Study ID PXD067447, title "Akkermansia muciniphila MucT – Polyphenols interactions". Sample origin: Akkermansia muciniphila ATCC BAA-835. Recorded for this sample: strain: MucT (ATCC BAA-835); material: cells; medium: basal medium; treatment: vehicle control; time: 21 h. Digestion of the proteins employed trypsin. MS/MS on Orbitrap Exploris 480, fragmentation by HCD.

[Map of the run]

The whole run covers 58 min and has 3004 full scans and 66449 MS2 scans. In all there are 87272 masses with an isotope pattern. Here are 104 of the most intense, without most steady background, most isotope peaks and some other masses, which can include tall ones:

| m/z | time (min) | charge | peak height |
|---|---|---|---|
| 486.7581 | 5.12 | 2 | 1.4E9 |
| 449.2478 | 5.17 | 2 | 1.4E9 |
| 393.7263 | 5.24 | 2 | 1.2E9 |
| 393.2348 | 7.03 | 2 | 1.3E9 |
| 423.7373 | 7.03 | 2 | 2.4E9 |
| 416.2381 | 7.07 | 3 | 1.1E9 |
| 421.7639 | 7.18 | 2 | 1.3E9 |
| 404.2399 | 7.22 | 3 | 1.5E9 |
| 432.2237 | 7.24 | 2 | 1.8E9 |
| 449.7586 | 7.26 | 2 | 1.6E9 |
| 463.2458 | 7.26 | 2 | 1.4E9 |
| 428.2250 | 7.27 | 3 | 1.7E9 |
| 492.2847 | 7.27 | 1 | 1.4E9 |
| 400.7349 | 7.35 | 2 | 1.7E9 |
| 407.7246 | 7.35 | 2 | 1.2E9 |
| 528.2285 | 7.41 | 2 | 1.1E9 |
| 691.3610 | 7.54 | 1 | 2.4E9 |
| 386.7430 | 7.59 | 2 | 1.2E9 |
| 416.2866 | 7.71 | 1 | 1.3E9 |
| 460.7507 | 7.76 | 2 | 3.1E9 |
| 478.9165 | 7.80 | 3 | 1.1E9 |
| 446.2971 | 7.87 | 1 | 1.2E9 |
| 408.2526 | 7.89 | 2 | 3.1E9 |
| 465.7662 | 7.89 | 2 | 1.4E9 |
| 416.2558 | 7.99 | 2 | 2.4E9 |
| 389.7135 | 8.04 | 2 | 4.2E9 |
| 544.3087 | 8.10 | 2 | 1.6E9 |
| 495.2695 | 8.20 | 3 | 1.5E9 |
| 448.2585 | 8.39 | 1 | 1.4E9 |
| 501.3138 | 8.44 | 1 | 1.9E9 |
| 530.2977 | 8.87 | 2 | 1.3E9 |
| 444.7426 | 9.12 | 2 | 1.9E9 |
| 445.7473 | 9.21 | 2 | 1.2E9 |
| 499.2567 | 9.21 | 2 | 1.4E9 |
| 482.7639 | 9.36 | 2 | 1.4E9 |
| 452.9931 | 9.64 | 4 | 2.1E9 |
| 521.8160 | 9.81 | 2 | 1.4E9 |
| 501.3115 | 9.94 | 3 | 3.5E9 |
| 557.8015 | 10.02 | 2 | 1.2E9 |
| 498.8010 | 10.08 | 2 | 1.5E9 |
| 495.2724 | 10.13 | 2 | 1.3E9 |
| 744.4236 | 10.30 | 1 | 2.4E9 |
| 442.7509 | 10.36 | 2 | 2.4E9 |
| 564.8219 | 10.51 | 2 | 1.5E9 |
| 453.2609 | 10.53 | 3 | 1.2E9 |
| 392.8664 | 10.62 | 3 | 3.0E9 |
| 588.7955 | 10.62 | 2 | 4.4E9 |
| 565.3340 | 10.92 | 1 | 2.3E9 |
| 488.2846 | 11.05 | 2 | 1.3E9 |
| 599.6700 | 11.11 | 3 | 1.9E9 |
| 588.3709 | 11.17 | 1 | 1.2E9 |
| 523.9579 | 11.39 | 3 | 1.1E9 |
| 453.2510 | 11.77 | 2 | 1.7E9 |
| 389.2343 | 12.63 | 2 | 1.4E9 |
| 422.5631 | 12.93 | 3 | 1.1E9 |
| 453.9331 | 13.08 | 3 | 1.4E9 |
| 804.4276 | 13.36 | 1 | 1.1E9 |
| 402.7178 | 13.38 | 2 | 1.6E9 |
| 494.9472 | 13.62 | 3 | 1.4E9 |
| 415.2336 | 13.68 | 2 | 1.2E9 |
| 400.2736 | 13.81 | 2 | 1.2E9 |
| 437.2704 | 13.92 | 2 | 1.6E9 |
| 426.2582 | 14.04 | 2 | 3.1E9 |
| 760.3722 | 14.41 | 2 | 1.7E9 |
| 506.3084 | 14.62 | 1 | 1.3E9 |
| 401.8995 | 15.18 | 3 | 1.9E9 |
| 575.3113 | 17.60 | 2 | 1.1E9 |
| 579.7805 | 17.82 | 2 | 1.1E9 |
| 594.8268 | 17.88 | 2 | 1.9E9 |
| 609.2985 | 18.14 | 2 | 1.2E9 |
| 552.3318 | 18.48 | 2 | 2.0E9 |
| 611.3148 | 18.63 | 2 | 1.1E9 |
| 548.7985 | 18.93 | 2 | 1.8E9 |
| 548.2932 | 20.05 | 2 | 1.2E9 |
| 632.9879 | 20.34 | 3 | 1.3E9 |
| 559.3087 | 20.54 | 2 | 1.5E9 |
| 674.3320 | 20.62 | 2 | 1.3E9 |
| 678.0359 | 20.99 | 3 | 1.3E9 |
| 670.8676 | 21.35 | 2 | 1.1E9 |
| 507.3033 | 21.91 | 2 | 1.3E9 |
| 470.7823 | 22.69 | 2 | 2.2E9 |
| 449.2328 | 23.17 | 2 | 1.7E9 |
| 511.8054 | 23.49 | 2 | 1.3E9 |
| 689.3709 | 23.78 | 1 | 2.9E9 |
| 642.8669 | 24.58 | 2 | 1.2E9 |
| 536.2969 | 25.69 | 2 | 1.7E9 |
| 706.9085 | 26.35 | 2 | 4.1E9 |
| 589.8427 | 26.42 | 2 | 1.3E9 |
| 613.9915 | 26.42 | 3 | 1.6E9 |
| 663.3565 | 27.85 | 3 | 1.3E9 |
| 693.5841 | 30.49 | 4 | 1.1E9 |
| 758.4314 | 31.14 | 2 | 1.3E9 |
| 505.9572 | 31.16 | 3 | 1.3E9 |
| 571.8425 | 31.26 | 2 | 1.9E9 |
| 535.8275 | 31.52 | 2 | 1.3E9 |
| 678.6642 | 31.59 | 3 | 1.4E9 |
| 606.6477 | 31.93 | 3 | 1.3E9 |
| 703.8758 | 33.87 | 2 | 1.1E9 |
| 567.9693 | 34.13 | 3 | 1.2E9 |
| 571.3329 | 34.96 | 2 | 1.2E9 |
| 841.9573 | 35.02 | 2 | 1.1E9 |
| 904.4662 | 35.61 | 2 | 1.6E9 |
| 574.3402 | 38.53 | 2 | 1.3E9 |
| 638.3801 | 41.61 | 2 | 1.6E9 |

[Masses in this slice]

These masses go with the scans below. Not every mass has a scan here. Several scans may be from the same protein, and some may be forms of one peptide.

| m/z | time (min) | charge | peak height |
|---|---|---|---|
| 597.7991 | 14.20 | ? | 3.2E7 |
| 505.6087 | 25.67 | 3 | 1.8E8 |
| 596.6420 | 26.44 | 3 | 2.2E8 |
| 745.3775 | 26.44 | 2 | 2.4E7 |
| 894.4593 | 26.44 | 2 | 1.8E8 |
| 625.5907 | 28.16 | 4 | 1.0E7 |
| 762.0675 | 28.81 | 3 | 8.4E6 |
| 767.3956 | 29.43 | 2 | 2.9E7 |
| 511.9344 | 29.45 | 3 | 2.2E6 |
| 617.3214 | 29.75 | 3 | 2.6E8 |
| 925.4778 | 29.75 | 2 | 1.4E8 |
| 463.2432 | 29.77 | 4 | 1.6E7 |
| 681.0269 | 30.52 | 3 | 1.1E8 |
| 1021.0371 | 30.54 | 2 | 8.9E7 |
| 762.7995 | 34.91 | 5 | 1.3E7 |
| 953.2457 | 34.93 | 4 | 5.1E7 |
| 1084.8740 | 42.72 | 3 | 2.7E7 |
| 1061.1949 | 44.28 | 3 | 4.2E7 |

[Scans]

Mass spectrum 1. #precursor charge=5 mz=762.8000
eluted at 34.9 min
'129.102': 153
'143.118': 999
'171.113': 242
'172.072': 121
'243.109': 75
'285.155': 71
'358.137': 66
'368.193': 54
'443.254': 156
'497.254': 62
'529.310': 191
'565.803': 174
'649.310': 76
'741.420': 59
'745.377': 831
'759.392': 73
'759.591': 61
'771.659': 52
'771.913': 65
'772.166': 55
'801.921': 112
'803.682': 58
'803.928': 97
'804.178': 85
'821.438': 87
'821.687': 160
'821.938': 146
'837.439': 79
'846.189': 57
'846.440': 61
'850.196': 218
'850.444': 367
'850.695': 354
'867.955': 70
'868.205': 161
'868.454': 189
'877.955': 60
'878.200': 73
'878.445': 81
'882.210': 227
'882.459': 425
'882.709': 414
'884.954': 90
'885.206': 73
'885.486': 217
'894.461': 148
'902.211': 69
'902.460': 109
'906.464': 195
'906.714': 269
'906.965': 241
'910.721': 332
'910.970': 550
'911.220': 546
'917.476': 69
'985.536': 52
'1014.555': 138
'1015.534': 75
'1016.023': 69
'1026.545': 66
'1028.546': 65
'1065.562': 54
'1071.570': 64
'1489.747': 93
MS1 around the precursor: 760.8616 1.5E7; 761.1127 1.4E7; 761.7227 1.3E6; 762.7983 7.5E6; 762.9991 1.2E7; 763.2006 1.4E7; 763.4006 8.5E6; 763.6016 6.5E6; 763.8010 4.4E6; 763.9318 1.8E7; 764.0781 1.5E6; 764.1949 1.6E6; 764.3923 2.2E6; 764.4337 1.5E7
What each peak is: y5 (529.31) | y8^2 (443.25) | y11^2 (565.80) | y14 (1489.75) | y14^2 (745.38) | y14^3 (497.25) | y15^2 (801.92) | y16^2 (837.44) | y17^2 (894.46) | y19^2 (1015.53) | y28^3 (985.54) | y29^3 (1028.55) | b2 (171.11) | b3 (285.16) | b18-NH3^2 (882.46) | a2 (143.12) | parent-NH3^5 (759.39) | NGA internal (243.11) | NGAD internal (358.14) | parent-NH3^5 isotope (759.59)
Assignment: GINGADAQEALDRVGITVNKNAIPFDTGSPMKPSGIR (fairly confident)

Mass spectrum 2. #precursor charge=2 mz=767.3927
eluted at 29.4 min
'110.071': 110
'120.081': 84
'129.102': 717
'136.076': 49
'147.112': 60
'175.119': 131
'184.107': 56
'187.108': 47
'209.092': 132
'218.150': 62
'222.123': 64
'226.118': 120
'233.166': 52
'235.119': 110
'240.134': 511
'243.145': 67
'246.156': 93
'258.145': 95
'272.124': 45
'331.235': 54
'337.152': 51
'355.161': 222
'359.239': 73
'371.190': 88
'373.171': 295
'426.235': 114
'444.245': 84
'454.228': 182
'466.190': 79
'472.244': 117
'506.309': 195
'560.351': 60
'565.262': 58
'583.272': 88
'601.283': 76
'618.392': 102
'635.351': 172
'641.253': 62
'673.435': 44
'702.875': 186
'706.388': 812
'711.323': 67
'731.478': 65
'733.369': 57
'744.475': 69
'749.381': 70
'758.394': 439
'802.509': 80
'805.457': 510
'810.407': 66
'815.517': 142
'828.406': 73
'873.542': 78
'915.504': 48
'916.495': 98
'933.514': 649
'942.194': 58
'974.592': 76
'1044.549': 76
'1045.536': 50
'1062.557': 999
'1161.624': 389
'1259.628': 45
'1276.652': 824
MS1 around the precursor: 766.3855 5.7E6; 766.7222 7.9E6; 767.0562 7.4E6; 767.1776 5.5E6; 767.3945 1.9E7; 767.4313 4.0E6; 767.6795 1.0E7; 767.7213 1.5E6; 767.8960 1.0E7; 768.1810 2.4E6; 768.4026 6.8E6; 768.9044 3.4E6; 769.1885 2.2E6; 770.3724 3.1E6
What each peak is: y1 (175.12) | y2 (246.16) | y3 (359.24) | y4 (506.31) | y5 (635.35) | y6 (706.39) | y7 (805.46) | y8 (933.51) | y9 (1062.56) | y10 (1161.62) | y11 (1276.65) | y12^2 (702.88) | b2 (258.15) | b3 (373.17) | b4 (472.24) | b5 (601.28) | b7 (828.41) | y8-H2O (915.50) | y8-NH3 (916.50) | y9-H2O (1044.55) | y9-NH3 (1045.54) | y11-NH3 (1259.63) | b2-H2O (240.13) | b3-H2O (355.16) | b4-H2O (454.23) | b5-H2O (583.27) | b6-H2O (711.32) | a4 (444.25) | parent-H2O^2 (758.39) | imm F (120.08)
Assignment: EKDVEQVAEFIAR (fairly confident)

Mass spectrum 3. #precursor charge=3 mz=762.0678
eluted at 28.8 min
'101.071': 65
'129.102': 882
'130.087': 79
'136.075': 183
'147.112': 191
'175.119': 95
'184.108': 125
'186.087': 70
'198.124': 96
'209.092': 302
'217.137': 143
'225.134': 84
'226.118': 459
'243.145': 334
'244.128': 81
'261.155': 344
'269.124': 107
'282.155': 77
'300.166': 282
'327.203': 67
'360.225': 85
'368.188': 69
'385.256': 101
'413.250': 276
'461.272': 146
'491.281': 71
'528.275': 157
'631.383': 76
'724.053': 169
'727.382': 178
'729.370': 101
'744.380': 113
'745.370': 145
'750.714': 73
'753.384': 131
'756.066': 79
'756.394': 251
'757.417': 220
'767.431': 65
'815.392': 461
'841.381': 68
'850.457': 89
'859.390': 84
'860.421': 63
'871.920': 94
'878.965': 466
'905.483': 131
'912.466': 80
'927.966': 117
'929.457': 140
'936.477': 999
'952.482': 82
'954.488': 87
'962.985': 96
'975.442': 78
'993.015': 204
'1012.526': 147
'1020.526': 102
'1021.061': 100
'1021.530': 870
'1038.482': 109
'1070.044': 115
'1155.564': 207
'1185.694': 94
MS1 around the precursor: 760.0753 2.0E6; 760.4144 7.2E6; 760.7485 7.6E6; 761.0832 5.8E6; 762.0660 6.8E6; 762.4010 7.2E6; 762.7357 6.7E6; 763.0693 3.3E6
What each peak is: y1 (147.11) | y2 (261.16) | y3 (360.23) | y4 (461.27) | y6 (631.38) | y11 (1185.69) | y14^2 (757.42) | y16^2 (850.46) | y17^2 (878.97) | y18^2 (936.48) | y19^2 (993.02) | y20^2 (1021.53) | y21^3 (724.05) | b2 (243.15) | b3 (300.17) | b4 (413.25) | b5 (528.28) | b18^2 (912.47) | b19^2 (962.99) | b20^2 (1012.53) | y1-H2O (129.10) | y1-NH3 (130.09) | y2-NH3 (244.13) | y18-NH3^2 (927.97) | b2-H2O (225.13) | b2-NH3 (226.12) | b3-H2O (282.16) | b4-H2O^2 (198.12) | b19-NH3^2 (954.49) | a4 (385.26) | parent-H2O^3 (756.07) | parent-NH3^3 (756.39) | imm Q (101.07)
Assignment: NKGIN(+0.98)GADAQEALDRVGITVNK (confident)

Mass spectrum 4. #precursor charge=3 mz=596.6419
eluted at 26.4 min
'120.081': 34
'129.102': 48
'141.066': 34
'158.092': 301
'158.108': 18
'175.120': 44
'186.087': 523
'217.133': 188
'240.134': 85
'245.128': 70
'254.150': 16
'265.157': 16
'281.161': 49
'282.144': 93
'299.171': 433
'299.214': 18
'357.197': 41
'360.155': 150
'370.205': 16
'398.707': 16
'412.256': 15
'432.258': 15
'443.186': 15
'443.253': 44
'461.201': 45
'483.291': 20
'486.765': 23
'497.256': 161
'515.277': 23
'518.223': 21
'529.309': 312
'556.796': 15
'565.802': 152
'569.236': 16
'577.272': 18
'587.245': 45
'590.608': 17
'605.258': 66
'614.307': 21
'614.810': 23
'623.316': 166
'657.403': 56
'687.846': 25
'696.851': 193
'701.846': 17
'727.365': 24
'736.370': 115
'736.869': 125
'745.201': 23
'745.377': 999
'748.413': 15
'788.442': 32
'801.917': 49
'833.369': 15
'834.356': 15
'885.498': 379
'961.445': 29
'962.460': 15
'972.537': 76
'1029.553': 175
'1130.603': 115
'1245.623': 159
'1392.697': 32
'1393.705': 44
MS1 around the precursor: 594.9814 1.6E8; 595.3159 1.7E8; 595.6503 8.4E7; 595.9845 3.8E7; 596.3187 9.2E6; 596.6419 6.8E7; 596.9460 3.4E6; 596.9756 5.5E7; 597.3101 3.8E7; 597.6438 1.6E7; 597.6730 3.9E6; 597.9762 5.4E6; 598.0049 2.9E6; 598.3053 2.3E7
Compared with scan 1, this peptide measures about 2022.06 Da lighter. Recurring here: that scan's y5, y8^2, y11^2, y14^2, y14^3 and y15^2.
What each peak is: y1 (175.12) | y4 (432.26) | y5 (529.31) | y5^2 (265.16) | y6 (657.40) | y7 (788.44) | y8 (885.50) | y8^2 (443.25) | y9 (972.54) | y9^2 (486.77) | y10 (1029.55) | y10^2 (515.28) | y11 (1130.60) | y11^2 (565.80) | y12 (1245.62) | y12^2 (623.32) | y13 (1392.70) | y13^2 (696.85) | y14^2 (745.38) | y14^3 (497.26) | y15^2 (801.92) | b2 (186.09) | b3 (299.17) | y11-H2O^2 (556.80) | y12-H2O^2 (614.31) | y12-NH3^2 (614.81) | y13-H2O^2 (687.85) | y14-H2O^2 (736.37) | y14-NH3^2 (736.87) | b3-H2O (281.16) | b3-NH3 (282.14) | a2 (158.09) | PF-CO internal (217.13) | PF internal (245.13) | PMK internal (357.20) | PFD internal (360.16) | PFDT internal (461.20) | PFDTG internal (518.22) | PFDTGS internal (605.26) | imm F (120.08) | y13 isotope (1393.71)
Assignment: NAIPFDTGSPMKPSGIR (confident)

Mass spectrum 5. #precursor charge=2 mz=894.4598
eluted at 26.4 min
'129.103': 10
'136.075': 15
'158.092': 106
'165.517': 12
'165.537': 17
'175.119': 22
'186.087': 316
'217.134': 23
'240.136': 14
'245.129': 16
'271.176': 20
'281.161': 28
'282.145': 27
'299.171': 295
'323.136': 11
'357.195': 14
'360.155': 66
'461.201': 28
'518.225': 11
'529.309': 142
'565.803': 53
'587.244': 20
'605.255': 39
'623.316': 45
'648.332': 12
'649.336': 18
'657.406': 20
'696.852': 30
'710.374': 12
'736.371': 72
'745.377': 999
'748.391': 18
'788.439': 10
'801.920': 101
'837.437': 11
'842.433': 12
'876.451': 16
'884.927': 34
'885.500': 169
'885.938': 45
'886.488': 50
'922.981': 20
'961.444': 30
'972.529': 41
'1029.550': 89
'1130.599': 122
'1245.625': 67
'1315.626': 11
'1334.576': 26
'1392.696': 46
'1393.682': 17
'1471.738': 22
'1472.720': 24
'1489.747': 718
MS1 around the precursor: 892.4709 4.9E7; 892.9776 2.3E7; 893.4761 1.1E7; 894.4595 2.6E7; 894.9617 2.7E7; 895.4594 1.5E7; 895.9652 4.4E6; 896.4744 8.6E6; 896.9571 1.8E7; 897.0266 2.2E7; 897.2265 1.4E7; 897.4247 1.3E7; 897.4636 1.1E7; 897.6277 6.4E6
The same neutral mass as scan 4, in a different charge state and at about the same time. Recurring here: scan 4's y11, y11^2, y12, y12^2, y13, y13^2, y14^2 and y15^2.
What each peak is: y1 (175.12) | y5 (529.31) | y6 (657.41) | y7 (788.44) | y8 (885.50) | y9 (972.53) | y10 (1029.55) | y11 (1130.60) | y11^2 (565.80) | y12 (1245.63) | y12^2 (623.32) | y13 (1392.70) | y13^2 (696.85) | y14 (1489.75) | y14^2 (745.38) | y15^2 (801.92) | y16^2 (837.44) | b2 (186.09) | b3 (299.17) | y14-H2O (1471.74) | y14-NH3 (1472.72) | y14-H2O^2 (736.37) | b3-H2O (281.16) | b3-NH3 (282.15) | a2 (158.09) | a3 (271.18) | parent-NH3^2 (885.94) | PF-CO internal (217.13) | PF internal (245.13) | PMK internal (357.20) | PFD internal (360.16) | PFDT internal (461.20) | PFDTG internal (518.23) | PFDTGS internal (605.26)
Assignment: NAIPFDTGSPMKPSGIR (confident)

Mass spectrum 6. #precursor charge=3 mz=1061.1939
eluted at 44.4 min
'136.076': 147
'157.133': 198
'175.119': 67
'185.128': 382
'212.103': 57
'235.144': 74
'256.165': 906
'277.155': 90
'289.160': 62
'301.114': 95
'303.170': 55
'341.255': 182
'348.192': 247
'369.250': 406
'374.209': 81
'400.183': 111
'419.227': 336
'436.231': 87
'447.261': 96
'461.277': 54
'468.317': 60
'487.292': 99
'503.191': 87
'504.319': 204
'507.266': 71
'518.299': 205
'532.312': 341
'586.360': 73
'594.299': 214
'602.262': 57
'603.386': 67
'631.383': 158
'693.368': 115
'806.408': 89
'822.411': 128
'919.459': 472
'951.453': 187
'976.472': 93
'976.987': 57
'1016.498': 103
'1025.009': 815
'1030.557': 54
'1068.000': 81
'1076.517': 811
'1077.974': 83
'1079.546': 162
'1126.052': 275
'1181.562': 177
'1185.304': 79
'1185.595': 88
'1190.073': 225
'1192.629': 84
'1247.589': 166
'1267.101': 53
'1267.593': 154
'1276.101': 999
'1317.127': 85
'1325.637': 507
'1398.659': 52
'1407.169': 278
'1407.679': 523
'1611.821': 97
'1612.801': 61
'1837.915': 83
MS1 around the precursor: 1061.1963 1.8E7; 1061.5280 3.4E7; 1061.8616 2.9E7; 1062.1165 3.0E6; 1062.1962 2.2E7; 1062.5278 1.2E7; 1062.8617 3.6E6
What each peak is: y1 (175.12) | y2 (289.16) | y3 (436.23) | y4 (507.27) | y5 (594.30) | y6 (693.37) | y7 (822.41) | y8 (951.45) | y9 (1079.55) | y10 (1192.63) | y14 (1611.82) | y14^2 (806.41) | y16 (1837.92) | y16^2 (919.46) | y17^2 (976.47) | y18^2 (1025.01) | y19^2 (1076.52) | y20^2 (1126.05) | y21^2 (1190.07) | y22^2 (1247.59) | y23^2 (1276.10) | y24^2 (1325.64) | y25^2 (1407.17) | b2 (185.13) | b3 (256.17) | b4 (369.25) | b5 (532.31) | b6 (631.38) | b10 (1030.56) | y18-NH3^2 (1016.50) | y19-NH3^2 (1068.00) | y21-NH3^2 (1181.56) | y23-H2O^2 (1267.10) | y23-NH3^2 (1267.59) | y24-NH3^2 (1317.13) | y25-NH3^2 (1398.66) | a2 (157.13) | a4 (341.26) | a5 (504.32) | a6 (603.39) | PN internal (212.10) | LY internal (277.16) | GDQ internal (301.11) | ALY internal (348.19) | VGDQ internal (400.18) | ALYV internal (447.26) | LALY internal (461.28) | imm Y (136.08) | y25^2 isotope (1407.68)
Assignment: ALALYVGDQVCPNPEGFSQLKEEVSAFNR (confident)

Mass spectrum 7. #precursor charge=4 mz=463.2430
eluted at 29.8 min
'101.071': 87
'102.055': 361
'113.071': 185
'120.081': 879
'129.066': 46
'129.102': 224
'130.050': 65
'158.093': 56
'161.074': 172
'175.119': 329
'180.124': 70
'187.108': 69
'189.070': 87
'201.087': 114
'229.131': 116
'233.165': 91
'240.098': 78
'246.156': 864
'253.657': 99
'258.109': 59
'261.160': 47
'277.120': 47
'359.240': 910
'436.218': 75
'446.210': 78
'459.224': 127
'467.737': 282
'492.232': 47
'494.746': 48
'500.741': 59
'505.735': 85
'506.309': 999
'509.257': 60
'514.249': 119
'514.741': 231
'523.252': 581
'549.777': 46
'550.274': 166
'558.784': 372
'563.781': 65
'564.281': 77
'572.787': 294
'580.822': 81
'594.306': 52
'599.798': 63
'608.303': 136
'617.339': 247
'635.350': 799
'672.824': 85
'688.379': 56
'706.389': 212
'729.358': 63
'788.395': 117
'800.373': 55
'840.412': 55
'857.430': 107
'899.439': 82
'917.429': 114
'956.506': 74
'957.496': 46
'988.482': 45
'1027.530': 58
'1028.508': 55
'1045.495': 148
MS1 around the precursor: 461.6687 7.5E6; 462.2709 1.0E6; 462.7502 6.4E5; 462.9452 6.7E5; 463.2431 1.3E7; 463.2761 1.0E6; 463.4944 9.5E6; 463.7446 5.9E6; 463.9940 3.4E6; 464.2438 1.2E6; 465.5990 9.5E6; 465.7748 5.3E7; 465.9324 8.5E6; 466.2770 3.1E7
Relative to scan 2, this peptide measures about 316.17 Da heavier. Recurring here: scan 2's y1, y2, y3, y4, y5 and y6.
What each peak is: y1 (175.12) | y2 (246.16) | y3 (359.24) | y3^2 (180.12) | y4 (506.31) | y4^2 (253.66) | y5 (635.35) | y6 (706.39) | b2 (189.07) | b4 (446.21) | b7 (788.40) | b8 (917.43) | b8^2 (459.22) | b9 (1045.50) | b9^2 (523.25) | b10^2 (572.79) | b11^2 (608.30) | b12^2 (672.82) | y1-NH3 (158.09) | y2-NH3 (229.13) | y5-H2O (617.34) | y6-H2O (688.38) | b8-H2O (899.44) | b9-H2O^2 (514.25) | b9-NH3^2 (514.74) | b10-H2O^2 (563.78) | b10-NH3^2 (564.28) | b11-NH3^2 (599.80) | a2 (161.07) | AE internal (201.09) | FI-CO internal (233.17) | EQ-H2O internal (240.10) | EQ internal (258.11) | FI internal (261.16) | EF internal (277.12) | imm Q (101.07) | imm E (102.06) | imm F (120.08)
Assignment: GMKEKDVEQVAEFIAR (confident)

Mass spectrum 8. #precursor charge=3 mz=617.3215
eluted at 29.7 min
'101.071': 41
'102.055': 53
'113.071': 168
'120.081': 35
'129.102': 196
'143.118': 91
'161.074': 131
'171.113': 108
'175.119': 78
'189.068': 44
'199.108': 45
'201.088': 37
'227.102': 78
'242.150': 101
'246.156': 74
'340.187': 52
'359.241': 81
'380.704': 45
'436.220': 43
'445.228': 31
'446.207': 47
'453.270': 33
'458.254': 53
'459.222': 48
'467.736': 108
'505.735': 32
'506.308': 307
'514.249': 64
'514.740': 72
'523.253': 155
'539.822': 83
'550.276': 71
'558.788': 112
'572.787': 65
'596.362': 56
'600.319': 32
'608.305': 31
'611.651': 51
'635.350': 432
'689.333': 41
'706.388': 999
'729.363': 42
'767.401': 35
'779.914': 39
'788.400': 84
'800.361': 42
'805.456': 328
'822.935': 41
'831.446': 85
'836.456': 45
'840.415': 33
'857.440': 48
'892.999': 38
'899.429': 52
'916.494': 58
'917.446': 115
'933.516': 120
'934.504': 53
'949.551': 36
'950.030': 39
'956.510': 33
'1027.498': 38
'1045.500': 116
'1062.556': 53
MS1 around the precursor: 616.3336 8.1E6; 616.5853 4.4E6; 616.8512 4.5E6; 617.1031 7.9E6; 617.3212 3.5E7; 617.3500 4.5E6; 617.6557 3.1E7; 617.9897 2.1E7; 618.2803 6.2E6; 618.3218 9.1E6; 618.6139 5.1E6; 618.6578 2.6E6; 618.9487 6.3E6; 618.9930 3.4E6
Same neutral mass as scan 7, at another charge and at about the same time. Recurring here: that scan's b10^2, b11^2, y1, y2, y3, y4, y5 and y6.
What each peak is: y1 (175.12) | y2 (246.16) | y3 (359.24) | y4 (506.31) | y5 (635.35) | y6 (706.39) | y7 (805.46) | y8 (933.52) | y9 (1062.56) | y13^2 (767.40) | y14^2 (831.45) | b2 (189.07) | b4 (446.21) | b6 (689.33) | b7 (788.40) | b8 (917.45) | b8^2 (459.22) | b9 (1045.50) | b9^2 (523.25) | b10^2 (572.79) | b11^2 (608.31) | y8-NH3 (916.49) | y8-H2O^2 (458.25) | y14-NH3^2 (822.94) | b8-H2O (899.43) | b9-H2O^2 (514.25) | b9-NH3^2 (514.74) | a2 (161.07) | parent-NH3^3 (611.65) | VA-CO internal (143.12) | VA internal (171.11) | AE internal (201.09) | imm Q (101.07) | imm E (102.06) | imm F (120.08)
Assignment: GMKEKDVEQVAEFIAR (confident)

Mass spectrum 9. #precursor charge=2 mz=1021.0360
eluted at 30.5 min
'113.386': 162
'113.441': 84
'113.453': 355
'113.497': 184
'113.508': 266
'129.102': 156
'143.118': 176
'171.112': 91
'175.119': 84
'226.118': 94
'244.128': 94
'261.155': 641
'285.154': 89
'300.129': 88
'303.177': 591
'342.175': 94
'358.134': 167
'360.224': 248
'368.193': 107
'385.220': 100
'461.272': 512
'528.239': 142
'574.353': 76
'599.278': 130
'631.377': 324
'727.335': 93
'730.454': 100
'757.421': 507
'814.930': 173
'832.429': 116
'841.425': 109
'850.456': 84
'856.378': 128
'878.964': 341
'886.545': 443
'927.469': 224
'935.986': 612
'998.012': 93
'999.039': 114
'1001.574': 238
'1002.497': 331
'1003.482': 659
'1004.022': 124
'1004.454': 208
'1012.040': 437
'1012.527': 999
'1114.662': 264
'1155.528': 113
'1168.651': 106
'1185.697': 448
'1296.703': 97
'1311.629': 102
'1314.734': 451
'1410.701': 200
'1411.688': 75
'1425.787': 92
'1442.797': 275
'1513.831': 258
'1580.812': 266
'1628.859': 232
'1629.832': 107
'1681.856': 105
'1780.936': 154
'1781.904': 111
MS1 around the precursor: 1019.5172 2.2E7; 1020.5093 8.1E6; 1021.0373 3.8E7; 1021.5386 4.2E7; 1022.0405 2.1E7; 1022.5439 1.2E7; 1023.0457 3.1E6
Compared with scan 3, the neutral mass is about 243.12 Da lighter. Shared peaks include scan 3's y2, y3, y4, y6, y11, y14^2, y16^2 and y17^2. Shifted by that mass, divided by the ion's charge: scan 3's b5 to 285.15 (b3 here), b19^2 to 841.43 (b17^2 here), y18^2 to 814.93 (y15^2 here).
What each peak is: y2 (261.16) | y3 (360.22) | y4 (461.27) | y5 (574.35) | y6 (631.38) | y7 (730.45) | y8 (886.55) | y9 (1001.57) | y10 (1114.66) | y11 (1185.70) | y12 (1314.73) | y13 (1442.80) | y14 (1513.83) | y14^2 (757.42) | y15 (1628.86) | y15^2 (814.93) | y16^2 (850.46) | y17^2 (878.96) | y18^2 (935.99) | b2 (171.11) | b3 (285.15) | b4 (342.18) | b6 (528.24) | b7 (599.28) | b8 (727.34) | b9 (856.38) | b12 (1155.53) | b13 (1311.63) | b14 (1410.70) | b16 (1580.81) | b17 (1681.86) | b17^2 (841.43) | b18 (1780.94) | y1-H2O (129.10) | y2-NH3 (244.13) | y13-NH3 (1425.79) | y18-NH3^2 (927.47) | b17-H2O^2 (832.43) | a2 (143.12) | parent-H2O^2 (1012.04) | parent-NH3^2 (1012.53) | NGAD internal (358.13) | LDR internal (385.22)
Assignment: GINGADAQEALDRVGITVNK (confident)

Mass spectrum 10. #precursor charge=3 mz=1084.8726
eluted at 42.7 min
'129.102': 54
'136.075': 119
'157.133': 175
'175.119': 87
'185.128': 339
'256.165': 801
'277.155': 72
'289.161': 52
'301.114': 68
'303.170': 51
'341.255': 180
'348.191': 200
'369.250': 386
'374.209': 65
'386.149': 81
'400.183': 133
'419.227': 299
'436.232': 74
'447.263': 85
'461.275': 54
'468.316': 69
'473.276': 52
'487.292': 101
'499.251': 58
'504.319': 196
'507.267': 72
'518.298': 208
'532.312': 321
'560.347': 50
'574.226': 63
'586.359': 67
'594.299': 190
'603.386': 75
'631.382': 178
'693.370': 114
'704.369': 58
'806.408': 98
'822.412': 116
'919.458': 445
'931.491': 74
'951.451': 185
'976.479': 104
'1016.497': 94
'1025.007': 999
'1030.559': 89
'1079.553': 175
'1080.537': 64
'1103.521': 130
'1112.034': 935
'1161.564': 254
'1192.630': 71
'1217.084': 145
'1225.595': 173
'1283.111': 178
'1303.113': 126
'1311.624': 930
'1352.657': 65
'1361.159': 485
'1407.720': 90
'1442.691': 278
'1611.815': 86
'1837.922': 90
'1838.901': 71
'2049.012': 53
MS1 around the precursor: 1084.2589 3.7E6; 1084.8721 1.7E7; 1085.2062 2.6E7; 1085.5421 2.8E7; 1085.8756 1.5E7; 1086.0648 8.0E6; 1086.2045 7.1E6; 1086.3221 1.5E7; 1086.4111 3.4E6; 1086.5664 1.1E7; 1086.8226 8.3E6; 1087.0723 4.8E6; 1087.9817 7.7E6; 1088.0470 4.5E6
Against scan 6, this peptide measures about 71.04 Da heavier. Shared peaks include scan 6's y9, y10, y14, y14^2, y16, y16^2, y17^2 and y18^2. Shifted by that mass, divided by the ion's charge: that scan's y19^2 to 1112.03, y20^2 to 1161.56, y21^2 to 1225.60, y22^2 to 1283.11, y23^2 to 1311.62.
What each peak is: y1 (175.12) | y2 (289.16) | y3 (436.23) | y4 (507.27) | y5 (594.30) | y6 (693.37) | y7 (822.41) | y8 (951.45) | y9 (1079.55) | y10 (1192.63) | y12 (1407.72) | y12^2 (704.37) | y14 (1611.82) | y14^2 (806.41) | y16 (1837.92) | y16^2 (919.46) | y17^2 (976.48) | y18 (2049.01) | y18^2 (1025.01) | y19^2 (1112.03) | y20^2 (1161.56) | y21^2 (1225.60) | y22^2 (1283.11) | y23^2 (1311.62) | y24^2 (1361.16) | y25^2 (1442.69) | b2 (185.13) | b3 (256.17) | b4 (369.25) | b5 (532.31) | b6 (631.38) | b9 (931.49) | b10 (1030.56) | y18-NH3^2 (1016.50) | y19-NH3^2 (1103.52) | y21-NH3^2 (1217.08) | y23-NH3^2 (1303.11) | y24-NH3^2 (1352.66) | a2 (157.13) | a4 (341.26) | a5 (504.32) | a6 (603.39) | LY internal (277.16) | GDQ internal (301.11) | ALY internal (348.19) | C(+71.04)PN internal (386.15) | VGDQ internal (400.18) | ALYV internal (447.26) | LALY internal (461.28) | imm Y (136.08)
Assignment: ALALYVGDQVC(+71.04)PNPEGFSQLKEEVSAFNR (fairly confident)

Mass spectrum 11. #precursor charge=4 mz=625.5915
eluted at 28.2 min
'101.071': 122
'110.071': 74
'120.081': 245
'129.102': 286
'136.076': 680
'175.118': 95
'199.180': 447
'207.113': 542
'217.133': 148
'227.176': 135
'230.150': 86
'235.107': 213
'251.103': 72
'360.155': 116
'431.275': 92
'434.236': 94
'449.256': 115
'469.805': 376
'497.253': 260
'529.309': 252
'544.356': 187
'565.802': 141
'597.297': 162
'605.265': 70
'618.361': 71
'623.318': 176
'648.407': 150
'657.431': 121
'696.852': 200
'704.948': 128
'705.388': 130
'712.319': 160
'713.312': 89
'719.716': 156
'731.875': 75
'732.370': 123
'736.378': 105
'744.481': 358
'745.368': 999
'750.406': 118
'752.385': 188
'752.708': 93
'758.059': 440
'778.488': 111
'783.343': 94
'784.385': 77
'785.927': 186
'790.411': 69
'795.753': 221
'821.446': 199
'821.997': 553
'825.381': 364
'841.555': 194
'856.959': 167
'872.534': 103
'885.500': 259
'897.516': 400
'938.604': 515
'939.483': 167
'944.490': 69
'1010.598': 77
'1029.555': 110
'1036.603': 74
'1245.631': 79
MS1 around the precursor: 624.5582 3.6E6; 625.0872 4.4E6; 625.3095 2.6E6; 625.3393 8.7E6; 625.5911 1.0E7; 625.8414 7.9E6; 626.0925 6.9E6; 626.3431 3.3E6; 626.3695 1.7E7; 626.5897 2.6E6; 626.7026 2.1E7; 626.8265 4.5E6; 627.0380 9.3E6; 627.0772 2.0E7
Relative to scan 5, the neutral mass is about 711.43 Da heavier. Shared peaks include scan 5's y5, y8, y10, y11^2, y12, y12^2, y13^2 and y14^2. Moved by the same mass: scan 5's b2 to 897.52 (b9 here), b3 to 1010.60 (b10 here).
What each peak is: y1 (175.12) | y5 (529.31) | y8 (885.50) | y10 (1029.56) | y11^2 (565.80) | y12 (1245.63) | y12^2 (623.32) | y13^2 (696.85) | y14^2 (745.37) | y14^3 (497.25) | b9 (897.52) | b9^2 (449.26) | b10 (1010.60) | y14-H2O^2 (736.38) | a2 (129.10) | PFD internal (360.16) | imm F (120.08)
Assignment: VGITVNKNAIPFDTGSPMKPSGIR (fairly confident)

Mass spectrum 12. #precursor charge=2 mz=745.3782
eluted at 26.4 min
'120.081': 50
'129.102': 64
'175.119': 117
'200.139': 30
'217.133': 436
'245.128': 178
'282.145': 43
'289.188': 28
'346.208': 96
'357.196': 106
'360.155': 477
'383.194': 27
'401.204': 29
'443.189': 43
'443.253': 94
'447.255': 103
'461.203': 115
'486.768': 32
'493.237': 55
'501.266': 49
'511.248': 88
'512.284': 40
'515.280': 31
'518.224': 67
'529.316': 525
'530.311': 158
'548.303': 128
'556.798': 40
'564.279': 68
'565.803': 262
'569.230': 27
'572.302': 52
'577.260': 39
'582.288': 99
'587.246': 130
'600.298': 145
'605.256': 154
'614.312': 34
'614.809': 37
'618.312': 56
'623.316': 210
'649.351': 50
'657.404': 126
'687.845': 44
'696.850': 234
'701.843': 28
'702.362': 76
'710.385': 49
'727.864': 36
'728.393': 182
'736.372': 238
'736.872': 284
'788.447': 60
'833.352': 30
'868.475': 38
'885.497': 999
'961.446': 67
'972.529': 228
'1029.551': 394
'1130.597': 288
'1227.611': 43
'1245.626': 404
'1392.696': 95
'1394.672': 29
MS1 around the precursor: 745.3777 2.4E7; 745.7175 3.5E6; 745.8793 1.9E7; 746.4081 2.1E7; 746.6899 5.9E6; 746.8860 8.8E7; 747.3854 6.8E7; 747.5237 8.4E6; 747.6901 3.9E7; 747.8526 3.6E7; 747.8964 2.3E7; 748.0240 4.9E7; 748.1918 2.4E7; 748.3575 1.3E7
Compared with scan 4, the neutral mass is about 298.16 Da lighter. The two peak together, so the shorter may have broken off the longer in the ion source. Recurring here: that scan's y10, y10^2, y11, y11^2, y12, y12^2, y13 and y13^2.
What each peak is: y1 (175.12) | y6 (657.40) | y7 (788.45) | y8 (885.50) | y8^2 (443.25) | y9 (972.53) | y9^2 (486.77) | y10 (1029.55) | y10^2 (515.28) | y11 (1130.60) | y11^2 (565.80) | y12 (1245.63) | y12^2 (623.32) | y13 (1392.70) | y13^2 (696.85) | b2 (245.13) | b3 (360.16) | b4 (461.20) | b5 (518.22) | b6 (605.26) | b8 (833.35) | b9 (961.45) | y5-NH3 (512.28) | y8-NH3 (868.48) | y11-H2O^2 (556.80) | y12-H2O (1227.61) | y12-H2O^2 (614.31) | y12-NH3^2 (614.81) | y13-H2O^2 (687.85) | b4-H2O (443.19) | b6-H2O (587.25) | a2 (217.13) | a6 (577.26) | parent-H2O^2 (736.37) | PMK internal (357.20) | imm F (120.08) | parent-H2O^2 isotope (736.87)
Assignment: PFDTGSPMKPSGIR (confident)

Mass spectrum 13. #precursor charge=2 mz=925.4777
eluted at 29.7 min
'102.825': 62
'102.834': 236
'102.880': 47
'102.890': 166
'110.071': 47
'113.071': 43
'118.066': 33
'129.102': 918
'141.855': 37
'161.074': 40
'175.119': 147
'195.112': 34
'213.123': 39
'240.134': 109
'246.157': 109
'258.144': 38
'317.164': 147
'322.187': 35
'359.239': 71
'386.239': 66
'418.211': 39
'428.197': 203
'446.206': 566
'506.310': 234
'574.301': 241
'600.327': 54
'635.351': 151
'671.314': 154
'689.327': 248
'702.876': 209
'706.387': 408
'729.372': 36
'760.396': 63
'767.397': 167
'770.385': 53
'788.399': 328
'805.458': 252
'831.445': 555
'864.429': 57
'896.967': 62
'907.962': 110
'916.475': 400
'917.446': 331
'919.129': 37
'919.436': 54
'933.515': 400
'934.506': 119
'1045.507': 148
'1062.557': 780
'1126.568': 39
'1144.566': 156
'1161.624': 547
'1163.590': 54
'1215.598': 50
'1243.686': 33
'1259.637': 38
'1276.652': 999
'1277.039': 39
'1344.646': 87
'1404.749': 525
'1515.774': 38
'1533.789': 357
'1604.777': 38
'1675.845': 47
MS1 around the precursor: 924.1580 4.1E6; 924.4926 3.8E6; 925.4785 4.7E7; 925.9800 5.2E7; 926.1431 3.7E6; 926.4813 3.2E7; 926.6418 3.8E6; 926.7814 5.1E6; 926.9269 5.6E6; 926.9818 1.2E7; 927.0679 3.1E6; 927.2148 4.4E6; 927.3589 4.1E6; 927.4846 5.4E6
Same neutral mass as scan 8, in a different charge state and at about the same time. The peaks in common include scan 8's y4, y5, y6, y7, y8, y9, y13^2 and y14^2.
What each peak is: y1 (175.12) | y2 (246.16) | y3 (359.24) | y4 (506.31) | y5 (635.35) | y6 (706.39) | y7 (805.46) | y8 (933.52) | y9 (1062.56) | y10 (1161.62) | y11 (1276.65) | y12 (1404.75) | y12^2 (702.88) | y13 (1533.79) | y13^2 (767.40) | y14^2 (831.45) | y15^2 (896.97) | b3 (317.16) | b4 (446.21) | b5 (574.30) | b6 (689.33) | b7 (788.40) | b8 (917.45) | b9 (1045.51) | b10 (1144.57) | b11 (1215.60) | b12 (1344.65) | b15 (1675.85) | y11-NH3 (1259.64) | y13-H2O (1515.77) | b4-H2O (428.20) | b6-H2O (671.31) | b7-H2O (770.39) | a2 (161.07) | a4 (418.21) | a7 (760.40) | parent-H2O^2 (916.48) | KE-H2O internal (240.13) | KE internal (258.14) | KEK internal (386.24)
Assignment: GMKEKDVEQVAEFIAR (confident)

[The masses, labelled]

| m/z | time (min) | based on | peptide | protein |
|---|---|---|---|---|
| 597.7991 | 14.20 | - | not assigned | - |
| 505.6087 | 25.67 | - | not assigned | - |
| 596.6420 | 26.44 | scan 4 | NAIPFDTGSPMKPSGIR | glyA |
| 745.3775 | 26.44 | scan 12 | PFDTGSPMKPSGIR | glyA |
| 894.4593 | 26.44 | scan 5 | NAIPFDTGSPMKPSGIR | glyA |
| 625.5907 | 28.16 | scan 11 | VGITVNKNAIPFDTGSPMKPSGIR | glyA |
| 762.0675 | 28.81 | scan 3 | NKGIN(+0.98)GADAQEALDRVGITVNK | glyA |
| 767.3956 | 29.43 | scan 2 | EKDVEQVAEFIAR | glyA |
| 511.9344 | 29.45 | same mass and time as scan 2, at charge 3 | EKDVEQVAEFIAR | glyA |
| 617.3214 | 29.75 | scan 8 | GMKEKDVEQVAEFIAR | glyA |
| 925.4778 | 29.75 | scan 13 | GMKEKDVEQVAEFIAR | glyA |
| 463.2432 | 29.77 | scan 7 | GMKEKDVEQVAEFIAR | glyA |
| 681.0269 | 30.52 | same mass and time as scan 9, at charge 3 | GINGADAQEALDRVGITVNK | glyA |
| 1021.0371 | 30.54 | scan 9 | GINGADAQEALDRVGITVNK | glyA |
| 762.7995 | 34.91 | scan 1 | GINGADAQEALDRVGITVNKNAIPFDTGSPMKPSGIR | glyA |
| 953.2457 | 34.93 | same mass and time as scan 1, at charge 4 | GINGADAQEALDRVGITVNKNAIPFDTGSPMKPSGIR | glyA |
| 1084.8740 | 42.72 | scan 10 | ALALYVGDQVC(+71.04)PNPEGFSQLKEEVSAFNR | glyA |
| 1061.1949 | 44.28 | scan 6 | ALALYVGDQVCPNPEGFSQLKEEVSAFNR | glyA |

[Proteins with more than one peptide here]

- Scans 1, 2, 3, 4, 5, 6, 7, 8, 9, 10, 11, 12 and 13: 9 peptides of Serine hydroxymethyltransferase (glyA, B2UM06). These scans cover residues 468-506 and 516-560 of its 566 residues.